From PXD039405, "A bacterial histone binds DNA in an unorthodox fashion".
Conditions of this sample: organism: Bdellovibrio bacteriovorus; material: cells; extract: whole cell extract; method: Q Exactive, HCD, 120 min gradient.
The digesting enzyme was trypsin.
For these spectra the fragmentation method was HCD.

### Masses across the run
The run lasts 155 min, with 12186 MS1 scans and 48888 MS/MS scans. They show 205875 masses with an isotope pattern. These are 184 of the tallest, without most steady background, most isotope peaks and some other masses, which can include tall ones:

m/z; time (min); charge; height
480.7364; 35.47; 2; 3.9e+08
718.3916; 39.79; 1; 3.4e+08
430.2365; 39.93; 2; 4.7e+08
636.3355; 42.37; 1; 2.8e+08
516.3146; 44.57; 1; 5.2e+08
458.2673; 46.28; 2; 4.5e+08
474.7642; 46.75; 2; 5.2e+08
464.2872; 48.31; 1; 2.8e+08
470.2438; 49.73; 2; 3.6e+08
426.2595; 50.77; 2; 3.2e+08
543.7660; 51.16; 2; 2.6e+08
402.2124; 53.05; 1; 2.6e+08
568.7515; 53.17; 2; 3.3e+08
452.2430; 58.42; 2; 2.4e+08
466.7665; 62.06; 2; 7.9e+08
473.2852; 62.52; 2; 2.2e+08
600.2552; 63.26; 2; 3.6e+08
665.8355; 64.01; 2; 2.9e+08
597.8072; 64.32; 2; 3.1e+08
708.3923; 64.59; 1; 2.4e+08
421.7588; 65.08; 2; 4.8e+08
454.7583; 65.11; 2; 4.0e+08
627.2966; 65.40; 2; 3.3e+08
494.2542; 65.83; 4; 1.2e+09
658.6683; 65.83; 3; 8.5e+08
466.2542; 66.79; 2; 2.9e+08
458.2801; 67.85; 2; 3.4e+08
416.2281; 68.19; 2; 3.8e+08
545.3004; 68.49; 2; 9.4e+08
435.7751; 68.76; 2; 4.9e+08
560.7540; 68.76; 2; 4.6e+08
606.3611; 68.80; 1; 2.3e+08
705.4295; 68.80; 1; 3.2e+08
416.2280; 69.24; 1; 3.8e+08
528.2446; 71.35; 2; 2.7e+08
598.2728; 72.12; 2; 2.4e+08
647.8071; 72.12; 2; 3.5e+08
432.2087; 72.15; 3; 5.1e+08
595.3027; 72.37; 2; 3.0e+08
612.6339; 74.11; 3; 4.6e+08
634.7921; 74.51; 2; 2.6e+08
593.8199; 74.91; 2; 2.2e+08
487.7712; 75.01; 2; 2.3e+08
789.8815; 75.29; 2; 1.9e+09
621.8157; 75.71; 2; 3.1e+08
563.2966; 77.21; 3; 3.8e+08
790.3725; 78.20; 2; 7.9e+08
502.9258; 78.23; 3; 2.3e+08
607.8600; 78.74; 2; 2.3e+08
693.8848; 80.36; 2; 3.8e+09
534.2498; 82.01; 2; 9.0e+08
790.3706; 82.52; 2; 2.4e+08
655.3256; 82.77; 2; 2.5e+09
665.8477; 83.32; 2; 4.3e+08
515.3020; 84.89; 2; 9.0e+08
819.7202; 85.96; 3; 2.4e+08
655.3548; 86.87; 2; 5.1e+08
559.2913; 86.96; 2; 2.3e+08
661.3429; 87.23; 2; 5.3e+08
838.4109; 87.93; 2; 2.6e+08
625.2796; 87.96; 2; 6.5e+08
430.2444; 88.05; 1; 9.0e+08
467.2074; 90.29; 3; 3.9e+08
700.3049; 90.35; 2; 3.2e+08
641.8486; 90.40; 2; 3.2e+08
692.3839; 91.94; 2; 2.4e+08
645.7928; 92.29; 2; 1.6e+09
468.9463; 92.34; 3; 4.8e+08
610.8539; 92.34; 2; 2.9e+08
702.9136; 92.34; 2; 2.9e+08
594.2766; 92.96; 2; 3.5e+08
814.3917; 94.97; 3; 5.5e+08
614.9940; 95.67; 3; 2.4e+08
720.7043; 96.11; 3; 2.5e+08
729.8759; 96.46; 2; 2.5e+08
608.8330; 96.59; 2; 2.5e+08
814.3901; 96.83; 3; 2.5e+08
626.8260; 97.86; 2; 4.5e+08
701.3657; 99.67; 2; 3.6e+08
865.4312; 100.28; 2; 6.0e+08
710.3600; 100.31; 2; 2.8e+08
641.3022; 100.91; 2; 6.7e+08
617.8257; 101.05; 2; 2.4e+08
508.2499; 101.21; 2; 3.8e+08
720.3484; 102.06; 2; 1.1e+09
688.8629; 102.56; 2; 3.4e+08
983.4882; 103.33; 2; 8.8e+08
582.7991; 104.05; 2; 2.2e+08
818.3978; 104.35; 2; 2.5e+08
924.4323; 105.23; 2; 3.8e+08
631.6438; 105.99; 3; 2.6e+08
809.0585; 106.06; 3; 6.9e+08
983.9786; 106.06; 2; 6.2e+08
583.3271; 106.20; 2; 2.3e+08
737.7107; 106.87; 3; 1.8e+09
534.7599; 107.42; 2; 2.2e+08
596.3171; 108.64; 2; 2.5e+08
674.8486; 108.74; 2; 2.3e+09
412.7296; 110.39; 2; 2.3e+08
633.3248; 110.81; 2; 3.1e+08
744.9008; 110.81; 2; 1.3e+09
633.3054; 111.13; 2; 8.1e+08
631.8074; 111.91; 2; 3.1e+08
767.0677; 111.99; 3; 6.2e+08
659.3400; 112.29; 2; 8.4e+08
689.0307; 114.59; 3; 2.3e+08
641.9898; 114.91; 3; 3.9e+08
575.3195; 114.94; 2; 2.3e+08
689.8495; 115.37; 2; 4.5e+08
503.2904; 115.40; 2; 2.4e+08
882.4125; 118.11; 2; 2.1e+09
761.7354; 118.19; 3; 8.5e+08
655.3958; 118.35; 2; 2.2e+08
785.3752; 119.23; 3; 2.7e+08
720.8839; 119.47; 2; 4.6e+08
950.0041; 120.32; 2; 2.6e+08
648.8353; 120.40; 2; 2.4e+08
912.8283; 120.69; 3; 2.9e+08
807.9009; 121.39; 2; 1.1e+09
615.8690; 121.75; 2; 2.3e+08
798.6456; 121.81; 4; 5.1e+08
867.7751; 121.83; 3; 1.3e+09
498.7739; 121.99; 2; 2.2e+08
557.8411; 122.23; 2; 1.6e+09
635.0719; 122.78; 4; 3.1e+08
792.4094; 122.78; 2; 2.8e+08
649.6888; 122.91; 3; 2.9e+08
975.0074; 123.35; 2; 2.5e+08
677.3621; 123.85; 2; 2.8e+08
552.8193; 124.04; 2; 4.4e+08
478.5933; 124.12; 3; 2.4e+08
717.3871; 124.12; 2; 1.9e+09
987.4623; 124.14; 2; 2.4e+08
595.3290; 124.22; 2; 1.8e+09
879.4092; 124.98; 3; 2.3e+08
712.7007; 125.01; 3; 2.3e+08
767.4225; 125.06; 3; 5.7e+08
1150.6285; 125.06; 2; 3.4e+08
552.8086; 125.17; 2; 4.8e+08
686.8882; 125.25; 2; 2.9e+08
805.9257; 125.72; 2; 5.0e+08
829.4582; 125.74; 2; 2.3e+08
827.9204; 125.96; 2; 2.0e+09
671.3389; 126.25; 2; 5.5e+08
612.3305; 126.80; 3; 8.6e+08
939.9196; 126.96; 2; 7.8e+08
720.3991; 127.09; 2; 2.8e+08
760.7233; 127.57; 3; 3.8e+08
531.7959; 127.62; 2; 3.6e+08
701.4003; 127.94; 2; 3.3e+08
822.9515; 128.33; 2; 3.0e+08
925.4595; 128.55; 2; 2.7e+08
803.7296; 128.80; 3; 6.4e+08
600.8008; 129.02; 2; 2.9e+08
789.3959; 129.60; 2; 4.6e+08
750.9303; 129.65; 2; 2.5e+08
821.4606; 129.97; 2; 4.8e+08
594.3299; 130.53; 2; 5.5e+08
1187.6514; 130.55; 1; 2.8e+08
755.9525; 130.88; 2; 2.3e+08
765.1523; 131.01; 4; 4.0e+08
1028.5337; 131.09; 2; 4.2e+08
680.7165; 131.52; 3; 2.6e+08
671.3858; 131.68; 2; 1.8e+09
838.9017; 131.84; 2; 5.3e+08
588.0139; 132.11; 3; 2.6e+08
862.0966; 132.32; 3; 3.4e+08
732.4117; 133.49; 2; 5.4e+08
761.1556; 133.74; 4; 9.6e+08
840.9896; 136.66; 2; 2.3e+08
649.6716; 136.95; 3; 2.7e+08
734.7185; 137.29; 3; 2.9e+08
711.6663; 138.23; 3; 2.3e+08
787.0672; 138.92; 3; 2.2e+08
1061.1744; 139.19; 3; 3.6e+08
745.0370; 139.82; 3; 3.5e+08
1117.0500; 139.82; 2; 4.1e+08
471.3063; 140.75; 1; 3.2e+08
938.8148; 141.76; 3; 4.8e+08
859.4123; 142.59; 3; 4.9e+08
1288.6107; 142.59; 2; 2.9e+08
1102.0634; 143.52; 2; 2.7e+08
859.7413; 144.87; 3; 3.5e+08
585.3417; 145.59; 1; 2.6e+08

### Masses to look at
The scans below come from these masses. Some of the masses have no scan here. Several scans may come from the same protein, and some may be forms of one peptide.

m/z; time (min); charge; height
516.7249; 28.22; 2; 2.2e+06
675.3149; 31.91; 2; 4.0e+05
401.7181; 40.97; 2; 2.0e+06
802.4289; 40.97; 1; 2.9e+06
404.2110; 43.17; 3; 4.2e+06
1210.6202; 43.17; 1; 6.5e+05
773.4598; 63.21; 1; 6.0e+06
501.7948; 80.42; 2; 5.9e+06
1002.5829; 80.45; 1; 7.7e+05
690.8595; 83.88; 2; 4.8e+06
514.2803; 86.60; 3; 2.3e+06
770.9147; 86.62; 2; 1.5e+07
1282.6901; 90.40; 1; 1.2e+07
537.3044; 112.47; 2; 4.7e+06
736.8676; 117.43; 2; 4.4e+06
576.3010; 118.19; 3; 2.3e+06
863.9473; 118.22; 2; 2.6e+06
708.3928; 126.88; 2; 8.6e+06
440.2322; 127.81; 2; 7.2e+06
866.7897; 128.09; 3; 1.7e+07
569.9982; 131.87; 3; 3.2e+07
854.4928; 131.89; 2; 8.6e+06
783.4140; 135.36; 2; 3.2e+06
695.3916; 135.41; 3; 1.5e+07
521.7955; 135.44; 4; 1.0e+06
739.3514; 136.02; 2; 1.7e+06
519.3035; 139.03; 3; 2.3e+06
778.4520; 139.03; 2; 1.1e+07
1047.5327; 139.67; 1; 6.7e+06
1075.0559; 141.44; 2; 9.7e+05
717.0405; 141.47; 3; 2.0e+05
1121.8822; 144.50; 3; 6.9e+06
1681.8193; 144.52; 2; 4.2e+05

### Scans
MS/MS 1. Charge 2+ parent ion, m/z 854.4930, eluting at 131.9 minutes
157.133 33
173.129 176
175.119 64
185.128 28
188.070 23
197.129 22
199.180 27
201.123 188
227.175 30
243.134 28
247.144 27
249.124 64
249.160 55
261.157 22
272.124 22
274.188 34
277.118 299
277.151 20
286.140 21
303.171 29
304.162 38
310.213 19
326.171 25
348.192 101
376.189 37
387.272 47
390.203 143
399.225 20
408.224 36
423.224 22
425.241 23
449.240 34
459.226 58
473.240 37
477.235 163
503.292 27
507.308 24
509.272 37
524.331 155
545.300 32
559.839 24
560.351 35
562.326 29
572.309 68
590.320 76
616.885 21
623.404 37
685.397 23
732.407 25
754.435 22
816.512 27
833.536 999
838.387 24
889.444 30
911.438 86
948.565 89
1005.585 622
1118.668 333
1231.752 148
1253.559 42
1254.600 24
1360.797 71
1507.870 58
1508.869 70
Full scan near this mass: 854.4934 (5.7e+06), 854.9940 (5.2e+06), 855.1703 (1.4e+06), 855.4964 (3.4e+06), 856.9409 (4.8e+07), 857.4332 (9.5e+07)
Assignment: TVFELLGDPLVHLVR
Est. probability: 0.99
Annotated peaks: 833.536 y7, 1005.585 y9, 1118.668 y10, 277.118 internal-FE, 201.123 b2, 173.129 a2, 477.235 b4, 524.331 y4, 1231.752 y11, 390.203 internal-FEL, 348.192 b3, 948.565 y8, 590.320 b5, 1360.797 y12, 1508.869 y13+i, 572.309 b5-H2O, 175.119 y1, 249.124 internal-FE-CO, 1507.870 y13, 459.226 b4-H2O, 387.272 y3, 376.189 internal-VFE, 623.404 y5, 449.240 a4, 274.188 y2, 227.175 internal-LL, 562.326 a5, 243.134 internal-EL, 503.292 y9(2+), 247.144 internal-VF, 199.180 internal-LL-CO, 816.512 y7-NH3, 326.171 internal-DPL, 559.839 y10(2+), 507.308 y4-NH3, 425.241 internal-DPLV, 685.397 b6-H2O, 754.435 y13(2+), 286.140 internal-LGD, 399.225 internal-LLGD, 310.213 internal-PLV

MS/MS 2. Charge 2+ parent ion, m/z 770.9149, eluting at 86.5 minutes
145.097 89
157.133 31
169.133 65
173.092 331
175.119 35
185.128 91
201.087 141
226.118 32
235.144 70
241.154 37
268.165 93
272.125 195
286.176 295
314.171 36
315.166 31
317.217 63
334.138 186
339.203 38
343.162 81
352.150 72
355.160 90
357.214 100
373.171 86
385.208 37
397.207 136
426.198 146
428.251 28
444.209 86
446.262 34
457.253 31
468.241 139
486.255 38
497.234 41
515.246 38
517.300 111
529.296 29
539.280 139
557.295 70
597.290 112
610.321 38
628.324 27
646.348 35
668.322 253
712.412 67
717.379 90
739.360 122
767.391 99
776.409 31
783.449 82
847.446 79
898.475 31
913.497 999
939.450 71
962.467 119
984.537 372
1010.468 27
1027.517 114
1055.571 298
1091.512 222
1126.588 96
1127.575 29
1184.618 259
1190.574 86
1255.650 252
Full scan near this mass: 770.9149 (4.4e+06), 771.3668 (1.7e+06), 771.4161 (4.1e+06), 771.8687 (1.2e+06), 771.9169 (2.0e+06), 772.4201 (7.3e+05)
Assignment: TAIAEAAPVAEAEAVK
Est. probability: 0.99
Annotated peaks: 913.497 y9, 984.537 y10, 173.092 b2, 1055.571 y11, 286.176 b3, 1184.618 y12, 1255.650 y13, 272.125 internal-AEA, 201.087 internal-AE, 539.280 b6-H2O, 468.241 b5-H2O, 397.207 internal-PVAE, 597.290 internal-PVAEAE, 517.300 y5, 357.214 b4, 268.165 b3-H2O, 185.128 internal-AI, 717.379 y7, 145.097 a2, 343.162 internal-AEAA, 557.295 b6, 317.217 y3, 486.255 b5, 339.203 b4-H2O, 610.321 b7-H2O, 385.208 internal-AIAE, 314.171 internal-IAE, 646.348 y6, 446.262 y4, 157.133 internal-AI-CO, 457.253 y9(2+), 529.296 a6, 428.251 y4-H2O, 628.324 b7
Probably mixed in: TSYVEDANM[+15.9949]LQVR [z=2] - 175.119 y1, 352.150 b3, 776.409 y6, 847.446 y7, 962.467 y8, 1091.512 y9

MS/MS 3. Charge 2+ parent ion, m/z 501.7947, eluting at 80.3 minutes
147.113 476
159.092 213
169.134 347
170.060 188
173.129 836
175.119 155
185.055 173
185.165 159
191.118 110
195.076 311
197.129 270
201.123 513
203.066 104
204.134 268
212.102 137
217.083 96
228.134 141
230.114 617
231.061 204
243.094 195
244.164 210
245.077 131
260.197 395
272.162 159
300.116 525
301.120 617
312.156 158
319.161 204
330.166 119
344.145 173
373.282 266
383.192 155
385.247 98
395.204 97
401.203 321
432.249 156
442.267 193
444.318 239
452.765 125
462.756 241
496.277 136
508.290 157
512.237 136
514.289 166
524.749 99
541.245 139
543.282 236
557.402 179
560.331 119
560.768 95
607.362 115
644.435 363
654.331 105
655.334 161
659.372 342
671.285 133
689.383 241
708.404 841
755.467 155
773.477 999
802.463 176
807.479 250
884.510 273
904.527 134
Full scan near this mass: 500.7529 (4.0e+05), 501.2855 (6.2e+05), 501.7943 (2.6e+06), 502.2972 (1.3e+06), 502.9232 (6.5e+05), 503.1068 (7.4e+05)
Assignment: TQESLALLK
Est. probability: 0.99
Annotated peaks: 773.477 y7, 230.114 b2, 147.113 y1, 260.197 y2, 644.435 y6, 401.203 internal-ESLA, 884.510 y8-NH3, 373.282 y3, 444.318 y4, 442.267 y8-H2O(2+), 557.402 y5, 272.162 internal-SLA, 312.156 internal-ESL-H2O, 755.467 y7-H2O, 212.102 b2-H2O, 330.166 internal-ESL, 385.247 internal-SLAL
Probably mixed in: VPVTVIYGR [z=2] - 175.119 y1, 197.129 b2, 395.204 y3, 508.290 y4, 708.404 y6, 904.527 y8

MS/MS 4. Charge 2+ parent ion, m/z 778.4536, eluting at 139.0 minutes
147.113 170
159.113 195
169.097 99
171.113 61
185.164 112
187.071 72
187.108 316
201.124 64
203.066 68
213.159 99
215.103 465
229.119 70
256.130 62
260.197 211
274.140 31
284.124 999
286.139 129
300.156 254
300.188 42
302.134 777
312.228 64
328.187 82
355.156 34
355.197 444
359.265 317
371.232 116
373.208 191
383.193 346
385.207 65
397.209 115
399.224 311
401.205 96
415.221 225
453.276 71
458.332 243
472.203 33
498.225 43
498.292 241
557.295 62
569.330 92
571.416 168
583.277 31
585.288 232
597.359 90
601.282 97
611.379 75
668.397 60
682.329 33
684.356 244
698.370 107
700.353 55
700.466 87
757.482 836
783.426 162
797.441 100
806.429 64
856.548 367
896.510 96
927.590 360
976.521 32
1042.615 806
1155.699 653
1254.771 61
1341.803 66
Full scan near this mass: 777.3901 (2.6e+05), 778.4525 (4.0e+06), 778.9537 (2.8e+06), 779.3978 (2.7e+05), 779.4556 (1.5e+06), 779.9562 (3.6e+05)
Assignment: VDSVLDAVGELVVLK
Est. probability: 0.99
Annotated peaks: 284.124 b3-H2O, 757.482 y7, 1042.615 y10, 302.134 b3, 1155.699 y11, 215.103 b2, 856.548 y8, 927.590 y9, 383.193 b4-H2O, 359.265 y3, 187.108 a2, 399.224 internal-VLDA, 300.156 internal-LDA, 458.332 y4, 415.221 internal-DSVL, 260.197 y2, 373.208 a4, 147.113 y1, 571.416 y5, 286.139 internal-DAV, 185.164 internal-VL-CO, 213.159 internal-VL, 401.205 b4, 700.466 y6, 328.187 internal-VLD, 187.071 internal-DA, 229.119 internal-LD, 203.066 internal-DS, 1341.803 y13, 201.124 internal-LD-CO, 312.228 internal-LVV, 1254.771 y12, 171.113 internal-AV, 700.353 b7, 274.140 a3

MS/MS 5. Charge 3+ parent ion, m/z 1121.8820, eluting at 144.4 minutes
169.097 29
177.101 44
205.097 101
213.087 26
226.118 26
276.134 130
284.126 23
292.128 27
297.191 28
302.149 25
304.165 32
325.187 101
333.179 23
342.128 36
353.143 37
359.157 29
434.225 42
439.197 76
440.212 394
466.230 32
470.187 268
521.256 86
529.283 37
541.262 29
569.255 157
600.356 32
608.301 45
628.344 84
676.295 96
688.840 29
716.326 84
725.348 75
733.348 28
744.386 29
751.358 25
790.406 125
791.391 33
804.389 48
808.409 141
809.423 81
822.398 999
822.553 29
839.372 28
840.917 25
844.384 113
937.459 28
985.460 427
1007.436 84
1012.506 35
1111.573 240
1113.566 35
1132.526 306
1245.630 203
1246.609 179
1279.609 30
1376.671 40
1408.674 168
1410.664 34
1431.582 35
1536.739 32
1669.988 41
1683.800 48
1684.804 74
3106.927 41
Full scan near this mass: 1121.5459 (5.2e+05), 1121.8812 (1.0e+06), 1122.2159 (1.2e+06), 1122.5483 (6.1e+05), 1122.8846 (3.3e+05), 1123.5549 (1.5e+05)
Assignment: GFVPAGVDPASIPDEQVFQYIFYPGFSTADK with an M+1 precursor
Est. probability: 0.98
Annotated peaks: 822.398 y8, 985.460 y9, 440.212 internal-PAGVD, 1132.526 y10, 470.187 internal-PDEQ, 1111.573 b12, 1408.674 y12, 569.255 internal-PDEQV, 276.134 internal-FQ, 325.187 internal-VPAG, 205.097 b2, 521.256 y5, 716.326 internal-PDEQVF, 628.344 b7, 439.197 internal-FQY, 725.348 y7, 1684.804 y14+i, 1683.800 y14, 804.389 y8-H2O, 177.101 a2, 434.225 y4, 529.283 b6, 342.128 internal-PDE, 1536.739 y13, 304.165 b3, 169.097 internal-PA, 292.128 internal-QY, 226.118 internal-PAG, 213.087 internal-DP, 302.149 internal-PGF, 284.126 internal-DPA, 333.179 y3

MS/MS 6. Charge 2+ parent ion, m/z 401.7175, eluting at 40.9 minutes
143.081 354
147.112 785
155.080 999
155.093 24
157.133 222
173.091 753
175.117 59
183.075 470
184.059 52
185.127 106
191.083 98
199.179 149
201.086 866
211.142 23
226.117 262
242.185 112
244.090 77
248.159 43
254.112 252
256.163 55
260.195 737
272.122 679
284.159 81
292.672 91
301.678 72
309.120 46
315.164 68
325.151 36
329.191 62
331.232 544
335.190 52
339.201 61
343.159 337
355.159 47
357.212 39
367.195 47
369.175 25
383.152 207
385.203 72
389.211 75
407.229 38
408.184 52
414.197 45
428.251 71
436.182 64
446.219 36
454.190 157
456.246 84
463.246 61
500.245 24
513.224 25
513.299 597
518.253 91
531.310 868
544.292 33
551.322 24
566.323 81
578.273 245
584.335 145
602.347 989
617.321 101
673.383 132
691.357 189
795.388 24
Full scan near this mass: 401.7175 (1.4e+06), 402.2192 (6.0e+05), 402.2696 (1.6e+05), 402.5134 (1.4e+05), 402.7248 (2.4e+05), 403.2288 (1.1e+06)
Assignment: EAAEAALK
Est. probability: 0.99
Annotated peaks: 602.347 y6, 531.310 y5, 201.086 b2, 147.112 y1, 173.091 a2, 260.195 y2, 272.122 b3, 513.299 y5-H2O, 331.232 y3, 183.075 b2-H2O, 143.081 internal-AA, 343.159 internal-AAEA, 254.112 b3-H2O, 157.133 internal-AL-CO, 383.152 b4-H2O, 454.190 b5-H2O, 584.335 y6-H2O, 673.383 y7, 242.185 y2-H2O, 185.127 internal-AL, 292.672 y6-H2O(2+), 301.678 y6(2+), 385.203 internal-EAAL, 256.163 internal-AAL

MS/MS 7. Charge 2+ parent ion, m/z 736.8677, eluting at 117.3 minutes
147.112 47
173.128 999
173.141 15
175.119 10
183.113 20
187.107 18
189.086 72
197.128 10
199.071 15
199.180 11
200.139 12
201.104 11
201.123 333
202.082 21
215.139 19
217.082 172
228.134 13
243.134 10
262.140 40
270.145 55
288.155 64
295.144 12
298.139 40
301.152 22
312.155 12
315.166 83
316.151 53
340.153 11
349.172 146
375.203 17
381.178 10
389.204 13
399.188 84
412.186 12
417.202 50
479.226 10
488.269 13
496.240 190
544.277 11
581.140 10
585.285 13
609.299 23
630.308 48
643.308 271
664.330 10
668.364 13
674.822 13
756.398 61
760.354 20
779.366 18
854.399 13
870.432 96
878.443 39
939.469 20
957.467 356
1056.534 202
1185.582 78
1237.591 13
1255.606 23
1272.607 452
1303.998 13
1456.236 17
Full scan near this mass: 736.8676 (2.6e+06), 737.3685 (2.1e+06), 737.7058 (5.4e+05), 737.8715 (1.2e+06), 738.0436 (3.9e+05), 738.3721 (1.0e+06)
Assignment: TVSEVSNIFFSDK
Est. probability: 0.99
Annotated peaks: 173.128 a2, 1272.607 y11, 957.467 y8, 201.123 b2, 643.308 y5, 1056.534 y9, 496.240 y4, 217.082 internal-SE, 349.172 y3, 870.432 y7, 399.188 b4-H2O, 315.166 internal-SNI, 1185.582 y10, 189.086 internal-SE-CO, 288.155 b3, 756.398 y6, 270.145 b3-H2O, 316.151 internal-VSE, 417.202 b4, 147.112 y1, 298.139 internal-VSE-H2O, 262.140 y2, 301.152 internal-VSN, 202.082 internal-SN, 183.113 b2-H2O, 187.107 internal-VS, 375.203 internal-NIF, 199.071 internal-SE-H2O, 585.285 b6-H2O, 389.204 a4, 228.134 internal-NI, 295.144 internal-FF, 200.139 internal-NI-CO

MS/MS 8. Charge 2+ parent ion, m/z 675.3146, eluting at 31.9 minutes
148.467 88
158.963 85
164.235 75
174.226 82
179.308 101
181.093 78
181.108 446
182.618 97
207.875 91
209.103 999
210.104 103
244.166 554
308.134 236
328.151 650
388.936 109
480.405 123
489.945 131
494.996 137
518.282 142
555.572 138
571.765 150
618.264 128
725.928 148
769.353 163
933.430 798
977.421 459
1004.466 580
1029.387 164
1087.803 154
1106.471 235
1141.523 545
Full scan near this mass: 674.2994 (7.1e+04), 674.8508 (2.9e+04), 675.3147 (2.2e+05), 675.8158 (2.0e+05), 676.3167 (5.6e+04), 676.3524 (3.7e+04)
Assignment: HAHAPAPSADEPK with a sodium ion in place of a proton (+21.982 Da); the site is not settled
Est. probability: 0.40
Annotated peaks: 209.103 b2, 933.430 y9, 328.151 b3-H2O, 1004.466 y10, 244.166 y2, 1141.523 y11, 977.421 b10, 181.108 a2, 1106.471 b11

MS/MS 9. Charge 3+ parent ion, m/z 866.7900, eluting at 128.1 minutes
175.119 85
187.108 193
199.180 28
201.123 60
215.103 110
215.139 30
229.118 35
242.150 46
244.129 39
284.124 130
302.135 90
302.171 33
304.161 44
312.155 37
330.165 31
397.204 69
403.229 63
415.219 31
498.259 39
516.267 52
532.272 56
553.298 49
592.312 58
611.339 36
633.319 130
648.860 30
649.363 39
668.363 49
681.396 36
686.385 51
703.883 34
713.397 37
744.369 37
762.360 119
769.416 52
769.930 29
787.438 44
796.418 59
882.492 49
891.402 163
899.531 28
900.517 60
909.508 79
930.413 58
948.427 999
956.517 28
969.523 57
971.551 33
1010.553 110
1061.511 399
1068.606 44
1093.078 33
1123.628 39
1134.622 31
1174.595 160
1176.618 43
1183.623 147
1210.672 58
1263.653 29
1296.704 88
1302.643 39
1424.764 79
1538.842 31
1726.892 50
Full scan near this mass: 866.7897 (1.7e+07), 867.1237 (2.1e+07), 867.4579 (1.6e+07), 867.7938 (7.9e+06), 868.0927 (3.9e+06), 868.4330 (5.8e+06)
Assignment: DVSLTLDKPVDLQLIGEETEVER
Est. probability: 0.99
Annotated peaks: 948.427 y8, 1061.511 y9, 187.108 a2, 891.402 y7, 1174.595 y10, 1183.623 b11, 284.124 b3-H2O, 633.319 y5, 762.360 y6, 215.103 b2, 302.135 b3, 1296.704 b12, 175.119 y1, 1424.764 b13, 397.204 b4-H2O, 403.229 y3, 201.123 internal-SL, 592.312 b11(2+), 930.413 y8-H2O, 969.523 b9, 532.272 y4, 516.267 b5, 1726.892 y15, 553.298 internal-PVDLQ, 242.150 internal-LQ, 304.161 y2, 1068.606 b10, 498.259 b5-H2O, 244.129 internal-DK, 649.363 b12(2+)+i, 1302.643 y11, 744.369 b7, 312.155 internal-PVD, 611.339 b6-H2O, 229.118 internal-LD, 703.883 b13-H2O(2+), 302.171 internal-SLT, 330.165 internal-TLD, 415.219 b4, 648.860 b12(2+), 215.139 internal-LT

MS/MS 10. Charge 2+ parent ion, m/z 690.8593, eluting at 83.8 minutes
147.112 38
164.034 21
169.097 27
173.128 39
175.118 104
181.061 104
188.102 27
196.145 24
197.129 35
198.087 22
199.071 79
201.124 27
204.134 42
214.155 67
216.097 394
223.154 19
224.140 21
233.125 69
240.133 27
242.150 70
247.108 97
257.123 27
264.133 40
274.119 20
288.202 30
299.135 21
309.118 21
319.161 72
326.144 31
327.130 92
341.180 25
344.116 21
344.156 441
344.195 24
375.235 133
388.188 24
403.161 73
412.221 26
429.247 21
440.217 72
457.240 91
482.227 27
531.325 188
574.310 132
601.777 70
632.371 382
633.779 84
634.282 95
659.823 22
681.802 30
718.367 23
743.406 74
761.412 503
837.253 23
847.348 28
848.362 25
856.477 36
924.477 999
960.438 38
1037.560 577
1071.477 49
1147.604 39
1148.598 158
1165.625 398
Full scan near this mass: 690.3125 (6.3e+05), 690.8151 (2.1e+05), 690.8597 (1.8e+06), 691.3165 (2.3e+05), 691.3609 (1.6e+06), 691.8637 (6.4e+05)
Assignment: SQQLYETGVSLR
Est. probability: 0.99
Annotated peaks: 924.477 y8, 1037.560 y9, 761.412 y7, 344.156 b3, 1165.625 y10, 216.097 b2, 632.371 y6, 531.325 y5, 1148.598 y10-NH3, 375.235 y3, 574.310 y10-H2O(2+), 175.118 y1, 327.130 b3-NH3, 457.240 b4, 199.071 b2-NH3, 743.406 y7-H2O, 440.217 b4-NH3, 242.150 internal-QL, 214.155 internal-QL-CO, 1147.604 y10-H2O, 173.128 internal-SL-CO, 326.144 b3-H2O, 288.202 y2, 201.124 internal-SL, 188.102 a2, 257.123 internal-QQ, 198.087 b2-H2O, 429.247 a4

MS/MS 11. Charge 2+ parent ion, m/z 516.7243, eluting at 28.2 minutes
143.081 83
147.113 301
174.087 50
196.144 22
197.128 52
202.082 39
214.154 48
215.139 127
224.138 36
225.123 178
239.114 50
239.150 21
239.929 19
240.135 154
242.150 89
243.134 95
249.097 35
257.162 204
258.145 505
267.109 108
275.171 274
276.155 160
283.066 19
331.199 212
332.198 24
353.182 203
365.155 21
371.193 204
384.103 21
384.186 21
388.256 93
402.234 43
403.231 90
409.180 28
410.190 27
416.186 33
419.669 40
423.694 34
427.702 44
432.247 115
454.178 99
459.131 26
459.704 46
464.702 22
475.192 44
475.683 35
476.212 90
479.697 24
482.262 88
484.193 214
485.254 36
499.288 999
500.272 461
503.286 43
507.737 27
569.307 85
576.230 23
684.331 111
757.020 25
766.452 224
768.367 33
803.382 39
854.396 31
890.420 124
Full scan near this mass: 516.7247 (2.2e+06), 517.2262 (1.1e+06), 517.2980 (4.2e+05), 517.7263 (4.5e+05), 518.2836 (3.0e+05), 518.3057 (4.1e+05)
Assignment: NSM[+15.9949]DHGVEK
Est. probability: 0.99
Annotated peaks: 258.145 y2-H2O, 147.113 y1, 276.155 y2, 432.247 y4, 684.331 y6, 569.307 y5, 174.087 a2, 459.704 y8(2+), 427.702 y8-CH4SO(2+), 202.082 b2, 416.186 y7(2+), 854.396 y8-CH4SO, 409.180 internal-DHGV, 384.186 y7-CH4SO(2+)

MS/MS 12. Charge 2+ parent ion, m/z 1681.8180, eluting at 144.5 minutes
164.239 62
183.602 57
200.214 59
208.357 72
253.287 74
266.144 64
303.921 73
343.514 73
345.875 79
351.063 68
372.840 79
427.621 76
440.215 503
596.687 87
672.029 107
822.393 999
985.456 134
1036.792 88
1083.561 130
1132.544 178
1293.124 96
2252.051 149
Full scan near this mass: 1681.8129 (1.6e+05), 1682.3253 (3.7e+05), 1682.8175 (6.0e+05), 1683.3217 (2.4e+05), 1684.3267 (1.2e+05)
Assignment: GFVPAGVDPASIPDEQVFQYIFYPGFSTADK
Est. probability: 0.60
Annotated peaks: 822.393 y8, 440.215 internal-PAGVD, 1132.544 y10, 2252.051 y19, 985.456 y9

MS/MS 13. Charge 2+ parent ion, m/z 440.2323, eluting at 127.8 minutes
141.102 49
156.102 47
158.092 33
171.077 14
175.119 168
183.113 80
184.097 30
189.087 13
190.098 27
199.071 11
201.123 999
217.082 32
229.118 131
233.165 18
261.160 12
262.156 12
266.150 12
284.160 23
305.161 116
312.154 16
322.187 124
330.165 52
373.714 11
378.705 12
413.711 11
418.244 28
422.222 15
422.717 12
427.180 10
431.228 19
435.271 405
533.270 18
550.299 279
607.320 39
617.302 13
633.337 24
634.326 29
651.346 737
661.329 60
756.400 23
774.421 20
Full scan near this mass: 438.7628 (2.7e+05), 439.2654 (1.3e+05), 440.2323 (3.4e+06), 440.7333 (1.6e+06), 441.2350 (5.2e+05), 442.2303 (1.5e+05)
Assignment: DLTDIFR
Est. probability: 0.99
Annotated peaks: 201.123 a2, 651.346 y5, 435.271 y3, 550.299 y4, 175.119 y1, 229.118 b2, 322.187 y2, 305.161 y2-NH3, 330.165 b3, 158.092 y1-NH3, 217.082 internal-TD, 418.244 y3-NH3, 633.337 y5-H2O, 431.228 prec-H2O(2+), 533.270 y4-NH3, 233.165 internal-IF-CO, 312.154 b3-H2O, 189.087 internal-TD-CO, 261.160 internal-IF, 373.714 y6-H2O(2+), 199.071 internal-TD-H2O, 427.180 b4-H2O

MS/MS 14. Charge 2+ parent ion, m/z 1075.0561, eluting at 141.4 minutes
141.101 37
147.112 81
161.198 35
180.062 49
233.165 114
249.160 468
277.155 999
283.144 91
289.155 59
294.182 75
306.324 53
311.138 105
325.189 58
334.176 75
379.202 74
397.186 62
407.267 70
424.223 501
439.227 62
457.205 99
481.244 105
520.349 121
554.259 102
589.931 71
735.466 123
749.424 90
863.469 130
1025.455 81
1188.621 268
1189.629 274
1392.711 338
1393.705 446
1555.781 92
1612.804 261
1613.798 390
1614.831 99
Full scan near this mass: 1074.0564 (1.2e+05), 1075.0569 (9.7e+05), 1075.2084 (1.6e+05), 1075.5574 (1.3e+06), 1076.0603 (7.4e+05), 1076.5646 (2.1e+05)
Assignment: IYFLGYGFDPINNDLIFK
Est. probability: 0.99
Annotated peaks: 277.155 b2, 424.223 b3, 249.160 a2, 1393.705 y12+i, 1613.798 y14+i, 1392.711 y12, 1189.629 y10+i, 1188.621 y10, 1612.804 y14, 863.469 y7, 520.349 y4, 311.138 internal-YF, 481.244 internal-YFLG, 554.259 internal-PINND, 457.205 internal-INND, 1555.781 y13, 283.144 internal-YF-CO, 749.424 y6, 147.112 y1, 294.182 y2, 334.176 internal-LGY, 407.267 y3, 439.227 internal-PINN, 325.189 internal-PIN

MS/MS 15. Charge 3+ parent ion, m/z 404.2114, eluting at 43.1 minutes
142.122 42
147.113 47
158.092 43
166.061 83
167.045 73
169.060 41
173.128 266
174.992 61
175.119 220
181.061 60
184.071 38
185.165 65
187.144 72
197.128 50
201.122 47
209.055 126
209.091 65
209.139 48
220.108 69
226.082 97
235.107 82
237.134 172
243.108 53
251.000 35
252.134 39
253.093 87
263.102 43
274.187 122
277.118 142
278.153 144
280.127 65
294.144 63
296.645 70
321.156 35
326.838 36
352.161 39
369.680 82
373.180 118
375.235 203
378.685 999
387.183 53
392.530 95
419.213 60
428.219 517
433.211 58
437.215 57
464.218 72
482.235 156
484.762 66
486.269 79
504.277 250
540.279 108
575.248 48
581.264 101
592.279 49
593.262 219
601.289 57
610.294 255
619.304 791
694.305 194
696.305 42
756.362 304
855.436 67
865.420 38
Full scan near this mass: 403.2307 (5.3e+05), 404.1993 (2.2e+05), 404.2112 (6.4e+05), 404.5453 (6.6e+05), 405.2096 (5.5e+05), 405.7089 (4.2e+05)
Assignment: NQLVHDETVR
Est. probability: 0.99
Annotated peaks: 378.685 y6(2+), 619.304 y5, 428.219 y7(2+), 756.362 y6, 173.128 internal-TV-CO, 504.277 y4, 175.119 y1, 375.235 y3, 237.134 internal-VH, 274.187 y2, 540.279 y9-NH3(2+), 226.082 b2-NH3, 253.093 internal-HD, 369.680 y6-H2O(2+), 486.269 y4-H2O, 855.436 y7, 484.762 y8(2+), 419.213 y7-H2O(2+), 601.289 y5-H2O, 243.108 b2, 209.139 internal-VH-CO, 201.122 internal-TV, 158.092 y1-NH3, 352.161 internal-VHD

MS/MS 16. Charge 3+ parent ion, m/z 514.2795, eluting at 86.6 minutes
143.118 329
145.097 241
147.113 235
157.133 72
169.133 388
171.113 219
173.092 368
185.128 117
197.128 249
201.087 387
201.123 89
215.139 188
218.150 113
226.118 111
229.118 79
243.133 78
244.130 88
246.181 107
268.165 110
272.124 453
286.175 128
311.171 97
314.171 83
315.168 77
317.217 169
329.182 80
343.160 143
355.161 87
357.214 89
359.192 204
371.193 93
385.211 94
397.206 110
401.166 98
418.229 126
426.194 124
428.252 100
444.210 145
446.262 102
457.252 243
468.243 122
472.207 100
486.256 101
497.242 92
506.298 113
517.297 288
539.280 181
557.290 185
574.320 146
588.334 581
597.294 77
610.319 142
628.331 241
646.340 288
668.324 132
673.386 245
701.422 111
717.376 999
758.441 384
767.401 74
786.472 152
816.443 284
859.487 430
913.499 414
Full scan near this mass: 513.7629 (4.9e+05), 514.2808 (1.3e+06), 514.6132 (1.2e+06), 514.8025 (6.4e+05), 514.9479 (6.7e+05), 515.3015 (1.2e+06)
Same neutral mass as scan 2, at another charge and at about the same time. The peaks in common include scan 2's b7, y3, y4, y5, y6, y7, y9 and y9(2+).
Assignment: TAIAEAAPVAEAEAVK
Est. probability: 0.99
Annotated peaks: 717.376 y7, 272.124 internal-AEA, 913.499 y9, 169.133 internal-PV-CO, 201.087 internal-AE, 173.092 b2, 143.118 internal-VA-CO, 646.340 y6, 517.297 y5, 816.443 y8, 197.128 internal-PV, 457.252 y9(2+), 145.097 a2, 628.331 b7, 147.113 y1, 171.113 internal-VA, 359.192 y7(2+), 557.290 b6, 539.280 b6-H2O, 317.217 y3, 343.160 internal-AEAA, 610.319 b7-H2O, 286.175 b3, 468.243 b5-H2O, 185.128 internal-AI, 268.165 b3-H2O, 397.206 internal-PVAE, 246.181 y2, 446.262 y4, 486.256 b5, 428.252 y4-H2O, 401.166 internal-AEAE, 385.211 internal-AIAE, 371.193 internal-VAEA, 357.214 b4, 314.171 internal-IAE, 157.133 internal-AI-CO

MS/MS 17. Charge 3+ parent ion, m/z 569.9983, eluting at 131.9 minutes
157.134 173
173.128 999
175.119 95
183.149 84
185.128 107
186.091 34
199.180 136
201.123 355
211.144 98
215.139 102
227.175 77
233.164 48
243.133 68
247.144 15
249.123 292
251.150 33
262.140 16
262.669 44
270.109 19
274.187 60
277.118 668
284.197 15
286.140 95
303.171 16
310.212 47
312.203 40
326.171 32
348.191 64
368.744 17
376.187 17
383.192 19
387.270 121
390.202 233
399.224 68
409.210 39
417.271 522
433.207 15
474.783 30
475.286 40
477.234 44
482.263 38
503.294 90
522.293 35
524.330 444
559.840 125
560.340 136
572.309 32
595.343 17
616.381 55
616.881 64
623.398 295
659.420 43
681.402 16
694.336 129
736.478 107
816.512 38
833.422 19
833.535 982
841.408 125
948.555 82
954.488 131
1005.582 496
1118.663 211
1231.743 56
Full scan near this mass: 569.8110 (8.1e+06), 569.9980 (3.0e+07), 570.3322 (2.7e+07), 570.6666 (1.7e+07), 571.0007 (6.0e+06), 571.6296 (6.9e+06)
The same neutral mass as scan 1, at another charge and at about the same time. Shared peaks include that scan's y5, y7, y8, y9, y9(2+), y10, y10(2+) and y11.
Assignment: TVFELLGDPLVHLVR
Est. probability: 0.99
Annotated peaks: 173.128 a2, 833.535 y7, 277.118 internal-FE, 417.271 y7(2+), 1005.582 y9, 524.330 y4, 201.123 b2, 623.398 y5, 249.123 internal-FE-CO, 390.202 internal-FEL, 1118.663 y10, 199.180 internal-LL-CO, 560.340 y10(2+)+i, 954.488 b9-H2O, 559.840 y10(2+), 387.270 y3, 736.478 y6, 215.139 internal-EL-CO, 211.144 internal-PL, 175.119 y1, 286.140 internal-LGD, 503.294 y9(2+), 183.149 internal-PL-CO, 948.555 y8, 227.175 internal-LL, 243.133 internal-EL, 399.224 internal-LLGD, 616.881 y11(2+)+i, 348.191 b3, 274.187 y2, 1231.743 y11, 616.381 y11(2+), 310.212 internal-PLV, 477.234 b4, 262.669 y4(2+), 659.420 internal-PLVHLV, 312.203 y5(2+), 816.512 y7-NH3, 251.150 internal-HL, 326.171 internal-DPL, 572.309 b5-H2O, 474.783 y8(2+), 383.192 internal-LGDP, 270.109 internal-GDP, 368.744 y6(2+), 376.187 internal-VFE, 247.144 internal-VF, 284.197 internal-LLG
Probably mixed in: AILFGDLFDK [z=2] - 185.128 b2, 262.140 y2, 409.210 y3, 522.293 y4, 694.336 y6, 841.408 y7

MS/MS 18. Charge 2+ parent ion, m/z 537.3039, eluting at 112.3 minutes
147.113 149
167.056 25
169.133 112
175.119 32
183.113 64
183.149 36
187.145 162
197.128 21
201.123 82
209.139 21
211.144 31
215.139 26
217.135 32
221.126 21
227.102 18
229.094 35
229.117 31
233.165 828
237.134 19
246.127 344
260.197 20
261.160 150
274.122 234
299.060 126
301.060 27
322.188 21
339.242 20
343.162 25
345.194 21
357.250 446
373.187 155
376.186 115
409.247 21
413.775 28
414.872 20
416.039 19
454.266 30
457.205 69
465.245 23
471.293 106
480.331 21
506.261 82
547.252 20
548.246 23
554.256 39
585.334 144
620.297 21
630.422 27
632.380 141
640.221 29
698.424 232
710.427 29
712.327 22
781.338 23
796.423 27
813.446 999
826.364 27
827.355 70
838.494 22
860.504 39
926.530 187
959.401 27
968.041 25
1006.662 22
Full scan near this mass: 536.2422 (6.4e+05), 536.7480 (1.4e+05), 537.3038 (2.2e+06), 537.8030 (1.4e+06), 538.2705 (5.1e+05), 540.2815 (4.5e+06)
Assignment: FLDLNNPLK
Est. probability: 0.99
Annotated peaks: 813.446 y7, 233.165 a2, 357.250 y3, 698.424 y6, 926.530 y8, 261.160 b2, 147.113 y1, 585.334 y5, 376.186 b3, 471.293 y4, 201.123 internal-LD-CO, 457.205 internal-DLNN, 183.149 internal-PL-CO, 229.094 internal-NN, 211.144 internal-PL, 229.117 internal-LD, 454.266 y4-NH3, 796.423 y7-NH3, 343.162 internal-DLN, 260.197 y2, 339.242 y3-H2O

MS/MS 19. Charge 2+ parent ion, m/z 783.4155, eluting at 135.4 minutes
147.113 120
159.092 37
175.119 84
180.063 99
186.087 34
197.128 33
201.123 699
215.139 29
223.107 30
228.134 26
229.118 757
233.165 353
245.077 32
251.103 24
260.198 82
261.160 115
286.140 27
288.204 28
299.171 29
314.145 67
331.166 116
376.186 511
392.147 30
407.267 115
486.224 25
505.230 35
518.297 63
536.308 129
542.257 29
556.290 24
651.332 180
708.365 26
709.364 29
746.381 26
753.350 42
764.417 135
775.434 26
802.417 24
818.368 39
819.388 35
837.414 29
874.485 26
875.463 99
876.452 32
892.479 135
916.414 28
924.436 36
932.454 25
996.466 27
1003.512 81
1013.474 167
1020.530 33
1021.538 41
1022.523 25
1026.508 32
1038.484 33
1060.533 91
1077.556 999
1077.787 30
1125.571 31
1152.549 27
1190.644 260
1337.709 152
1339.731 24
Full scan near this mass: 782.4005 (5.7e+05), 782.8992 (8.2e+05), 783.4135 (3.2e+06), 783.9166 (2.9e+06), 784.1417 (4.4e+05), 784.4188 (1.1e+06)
Assignment: DIFIGQQLDEFIK
Est. probability: 0.99
Annotated peaks: 1077.556 y9, 229.118 b2, 201.123 a2, 376.186 b3, 233.165 internal-IF-CO, 1190.644 y10, 651.332 y5, 1337.709 y11, 892.479 y7, 764.417 y6, 536.308 y4, 147.113 y1, 261.160 internal-IF, 407.267 y3, 1060.533 y9-NH3, 260.198 y2, 1003.512 y8-NH3, 314.145 internal-GQQ, 518.297 y4-H2O, 1021.538 y8+i, 505.230 internal-LDEF, 186.087 internal-GQ, 1020.530 y8, 245.077 internal-DE, 392.147 internal-DEF, 299.171 internal-IGQ, 802.417 b7

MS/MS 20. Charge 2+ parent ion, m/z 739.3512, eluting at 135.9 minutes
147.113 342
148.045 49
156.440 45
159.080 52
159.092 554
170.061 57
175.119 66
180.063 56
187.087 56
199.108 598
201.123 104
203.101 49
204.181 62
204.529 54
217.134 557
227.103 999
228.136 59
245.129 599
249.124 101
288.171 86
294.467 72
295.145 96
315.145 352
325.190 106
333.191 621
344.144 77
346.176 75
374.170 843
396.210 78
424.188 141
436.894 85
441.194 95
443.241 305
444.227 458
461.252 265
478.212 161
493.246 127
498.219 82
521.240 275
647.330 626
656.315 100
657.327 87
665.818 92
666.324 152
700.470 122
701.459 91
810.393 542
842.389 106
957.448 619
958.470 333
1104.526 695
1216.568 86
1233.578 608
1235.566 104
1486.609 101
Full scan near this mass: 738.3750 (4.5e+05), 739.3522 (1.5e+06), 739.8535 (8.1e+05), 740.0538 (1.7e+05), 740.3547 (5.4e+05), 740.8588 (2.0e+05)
Assignment: FPEFFYWQWK
Est. probability: 0.99
Annotated peaks: 227.103 internal-PE, 374.170 b3, 1104.526 y7, 647.330 y4, 333.191 y2, 957.448 y6, 1233.578 y8, 245.129 b2, 199.108 internal-PE-CO, 217.134 a2, 159.092 Imm-W, 810.393 y5, 444.227 y3-NH3, 315.145 internal-WQ, 147.113 y1, 443.241 y3-H2O, 521.240 b4, 461.252 y3, 424.188 internal-EFF, 493.246 a4, 295.145 internal-FF, 665.818 y9(2+), 1216.568 y8-NH3, 346.176 a3

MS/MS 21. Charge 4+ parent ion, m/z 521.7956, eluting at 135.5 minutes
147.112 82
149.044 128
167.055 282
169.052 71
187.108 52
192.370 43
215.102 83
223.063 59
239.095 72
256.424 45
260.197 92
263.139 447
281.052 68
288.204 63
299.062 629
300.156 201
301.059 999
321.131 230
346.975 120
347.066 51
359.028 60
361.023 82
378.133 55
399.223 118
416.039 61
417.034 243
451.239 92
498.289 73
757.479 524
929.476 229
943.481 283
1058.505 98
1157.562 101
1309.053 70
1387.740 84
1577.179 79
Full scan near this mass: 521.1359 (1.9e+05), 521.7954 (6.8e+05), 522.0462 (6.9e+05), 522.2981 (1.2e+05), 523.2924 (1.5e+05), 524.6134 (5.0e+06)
Compared with scan 4, the neutral mass is about 528.26 Da heavier. Recurring here: that scan's b2, y1, y2 and y7. Shifted by that mass: that scan's b4 to 929.476 (b9 here).
Assignment: VDTGRVDSVLDAVGELVVLK
Est. probability: 0.90
Annotated peaks: 757.479 y7, 929.476 b9, 260.197 y2, 215.102 b2, 147.112 y1, 187.108 a2

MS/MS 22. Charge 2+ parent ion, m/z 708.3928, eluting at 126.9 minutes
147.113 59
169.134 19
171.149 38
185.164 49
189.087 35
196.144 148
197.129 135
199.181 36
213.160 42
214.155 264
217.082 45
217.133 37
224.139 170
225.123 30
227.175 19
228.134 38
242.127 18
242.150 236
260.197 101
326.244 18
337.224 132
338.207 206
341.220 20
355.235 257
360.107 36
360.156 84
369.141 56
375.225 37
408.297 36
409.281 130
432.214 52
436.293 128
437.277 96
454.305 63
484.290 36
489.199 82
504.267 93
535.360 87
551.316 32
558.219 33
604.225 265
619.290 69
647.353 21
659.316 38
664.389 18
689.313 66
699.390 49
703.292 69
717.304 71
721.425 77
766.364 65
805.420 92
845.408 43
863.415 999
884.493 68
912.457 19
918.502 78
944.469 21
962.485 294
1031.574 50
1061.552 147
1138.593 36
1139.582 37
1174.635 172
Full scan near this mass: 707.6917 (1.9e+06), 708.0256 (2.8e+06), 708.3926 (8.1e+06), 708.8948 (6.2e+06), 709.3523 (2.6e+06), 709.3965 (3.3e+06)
Assignment: QLLVVPFDEDLK
Est. probability: 0.99
Annotated peaks: 863.415 y7, 962.485 y8, 604.225 internal-PFDED, 214.155 a2, 355.235 b3, 242.150 b2, 338.207 b3-NH3, 1174.635 y10, 224.139 b2-H2O, 1061.552 y9, 197.129 internal-VP, 337.224 b3-H2O, 409.281 internal-LVVP, 436.293 b4-H2O, 260.197 y2, 437.277 b4-NH3, 504.267 y4, 535.360 b5-H2O, 360.156 internal-PFD, 489.199 internal-PFDE, 619.290 y5, 766.364 y6, 454.305 b4, 147.113 y1, 432.214 y7(2+), 185.164 internal-LV-CO, 699.390 prec-H2O(2+), 845.408 y7-H2O, 213.160 internal-LV, 375.225 y3, 199.181 internal-LL-CO, 360.107 internal-DED, 225.123 b2-NH3, 944.469 y8-H2O, 169.134 internal-VP-CO, 227.175 internal-LL, 326.244 internal-LLV
Probably mixed in: SEEM[+15.9949]AVVGAAEIISAYSHLK [z=3] - 217.082 b2, 484.290 y4, 647.353 y5, 805.420 y7, 918.502 y8

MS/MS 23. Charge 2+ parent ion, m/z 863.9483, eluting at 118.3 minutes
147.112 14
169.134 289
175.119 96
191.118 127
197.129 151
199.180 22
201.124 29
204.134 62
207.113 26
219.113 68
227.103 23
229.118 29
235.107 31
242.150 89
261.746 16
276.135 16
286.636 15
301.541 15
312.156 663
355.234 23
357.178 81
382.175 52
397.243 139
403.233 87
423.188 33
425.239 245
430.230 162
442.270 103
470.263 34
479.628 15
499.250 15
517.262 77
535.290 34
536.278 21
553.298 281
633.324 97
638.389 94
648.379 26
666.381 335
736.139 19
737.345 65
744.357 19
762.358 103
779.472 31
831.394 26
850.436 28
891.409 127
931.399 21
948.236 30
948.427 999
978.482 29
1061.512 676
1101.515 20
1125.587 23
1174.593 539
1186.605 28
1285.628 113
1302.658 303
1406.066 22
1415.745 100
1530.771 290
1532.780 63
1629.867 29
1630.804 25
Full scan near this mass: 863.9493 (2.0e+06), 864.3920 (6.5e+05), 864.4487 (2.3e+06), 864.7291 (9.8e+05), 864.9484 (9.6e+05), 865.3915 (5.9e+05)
Compared with scan 9, the neutral mass is about 871.47 Da lighter. Shared peaks include that scan's y3, y5, y6, y7, y8, y9, y10 and y11. Moved by the same mass: scan 9's b11 to 312.156 (b3 here), b12 to 425.239 (b4 here), b13 to 553.298 (b5 here).
Assignment: PVDLQLIGEETEVER
Est. probability: 0.99
Annotated peaks: 948.427 y8, 1061.512 y9, 312.156 b3, 1174.593 y10, 666.381 b6, 1302.658 y11, 1530.771 y13, 169.134 a2, 553.298 b5, 425.239 b4, 197.129 b2, 397.243 a4, 891.409 y7, 1285.628 y11-NH3, 762.358 y6, 1415.745 y12, 633.324 y5, 175.119 y1, 638.389 a6, 242.150 internal-LQ, 403.233 y3, 357.178 internal-DLQ, 535.290 b5-H2O, 470.263 internal-DLQL, 779.472 b7, 229.118 internal-DL, 201.124 internal-DL-CO, 648.379 b6-H2O, 355.234 internal-LQL, 931.399 y8-NH3, 536.278 b5-NH3, 744.357 y6-H2O

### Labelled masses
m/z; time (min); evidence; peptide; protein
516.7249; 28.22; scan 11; NSM[+15.9949]DHGVEK; cheA
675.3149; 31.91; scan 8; HAHAPAPSADEPK plus a sodium ion in place of a proton (+21.982 Da), site not determined (only a guess); cheA, if the peptide is right
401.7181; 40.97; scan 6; EAAEAALK; cheA
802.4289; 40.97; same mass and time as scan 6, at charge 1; EAAEAALK; cheA
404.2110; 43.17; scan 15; NQLVHDETVR; cheA
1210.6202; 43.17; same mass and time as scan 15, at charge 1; NQLVHDETVR; cheA
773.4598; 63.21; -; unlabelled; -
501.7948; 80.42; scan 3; TQESLALLK; Tetratricopeptide repeat protein (Q6MRN2)
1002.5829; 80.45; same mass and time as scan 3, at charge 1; TQESLALLK; Tetratricopeptide repeat protein (Q6MRN2)
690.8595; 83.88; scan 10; SQQLYETGVSLR; Tetratricopeptide repeat protein (Q6MRN2)
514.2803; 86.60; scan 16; TAIAEAAPVAEAEAVK; cheA
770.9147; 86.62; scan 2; TAIAEAAPVAEAEAVK; cheA
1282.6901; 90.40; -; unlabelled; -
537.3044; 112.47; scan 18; FLDLNNPLK; Tetratricopeptide repeat protein (Q6MRN2)
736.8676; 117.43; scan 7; TVSEVSNIFFSDK; Tetratricopeptide repeat protein (Q6MRN2)
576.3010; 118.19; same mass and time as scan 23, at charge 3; PVDLQLIGEETEVER; cheA
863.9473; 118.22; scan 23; PVDLQLIGEETEVER; cheA
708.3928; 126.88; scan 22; QLLVVPFDEDLK; Tetratricopeptide repeat protein (Q6MRN2)
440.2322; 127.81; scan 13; DLTDIFR; cheA
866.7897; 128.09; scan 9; DVSLTLDKPVDLQLIGEETEVER; cheA
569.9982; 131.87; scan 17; TVFELLGDPLVHLVR; cheA
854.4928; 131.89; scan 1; TVFELLGDPLVHLVR; cheA
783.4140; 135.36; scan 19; DIFIGQQLDEFIK; Uncharacterized protein (Q6MJT7)
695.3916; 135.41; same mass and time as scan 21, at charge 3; VDTGRVDSVLDAVGELVVLK; cheA
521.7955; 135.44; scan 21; VDTGRVDSVLDAVGELVVLK; cheA
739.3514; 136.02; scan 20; FPEFFYWQWK; Tetratricopeptide repeat protein (Q6MRN2)
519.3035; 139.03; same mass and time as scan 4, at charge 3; VDSVLDAVGELVVLK; cheA
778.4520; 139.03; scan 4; VDSVLDAVGELVVLK; cheA
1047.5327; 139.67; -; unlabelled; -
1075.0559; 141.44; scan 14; IYFLGYGFDPINNDLIFK; Uncharacterized protein (Q6MJT7)
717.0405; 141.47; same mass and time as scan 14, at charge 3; IYFLGYGFDPINNDLIFK; Uncharacterized protein (Q6MJT7)
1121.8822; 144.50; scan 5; GFVPAGVDPASIPDEQVFQYIFYPGFSTADK with an M+1 precursor; cheA
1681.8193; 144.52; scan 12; GFVPAGVDPASIPDEQVFQYIFYPGFSTADK (uncertain); cheA, if the peptide is right

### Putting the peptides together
- Scans 1, 2, 4, 5, 6, 9, 11, 13, 15, 16, 17, 21 and 23: 11 peptides of histidine kinase (cheA, Q6MHS1). These scans cover residues 30-36, 188-211, 266-295, 341-387 and 437-467 of its 671 residues. Scans 8 and 12 may belong here too.
- Scans 3, 7, 10, 18, 20 and 22: 6 peptides of Tetratricopeptide repeat protein (Bd0043, Q6MRN2). These scans cover residues 75-99, 147-158, 200-217 and 223-232 of its 288 residues.
- Scans 14 and 19: 2 peptides of Uncharacterized protein (Bd2681, Q6MJT7). These scans cover residues 83-95 and 269-286 of its 366 residues.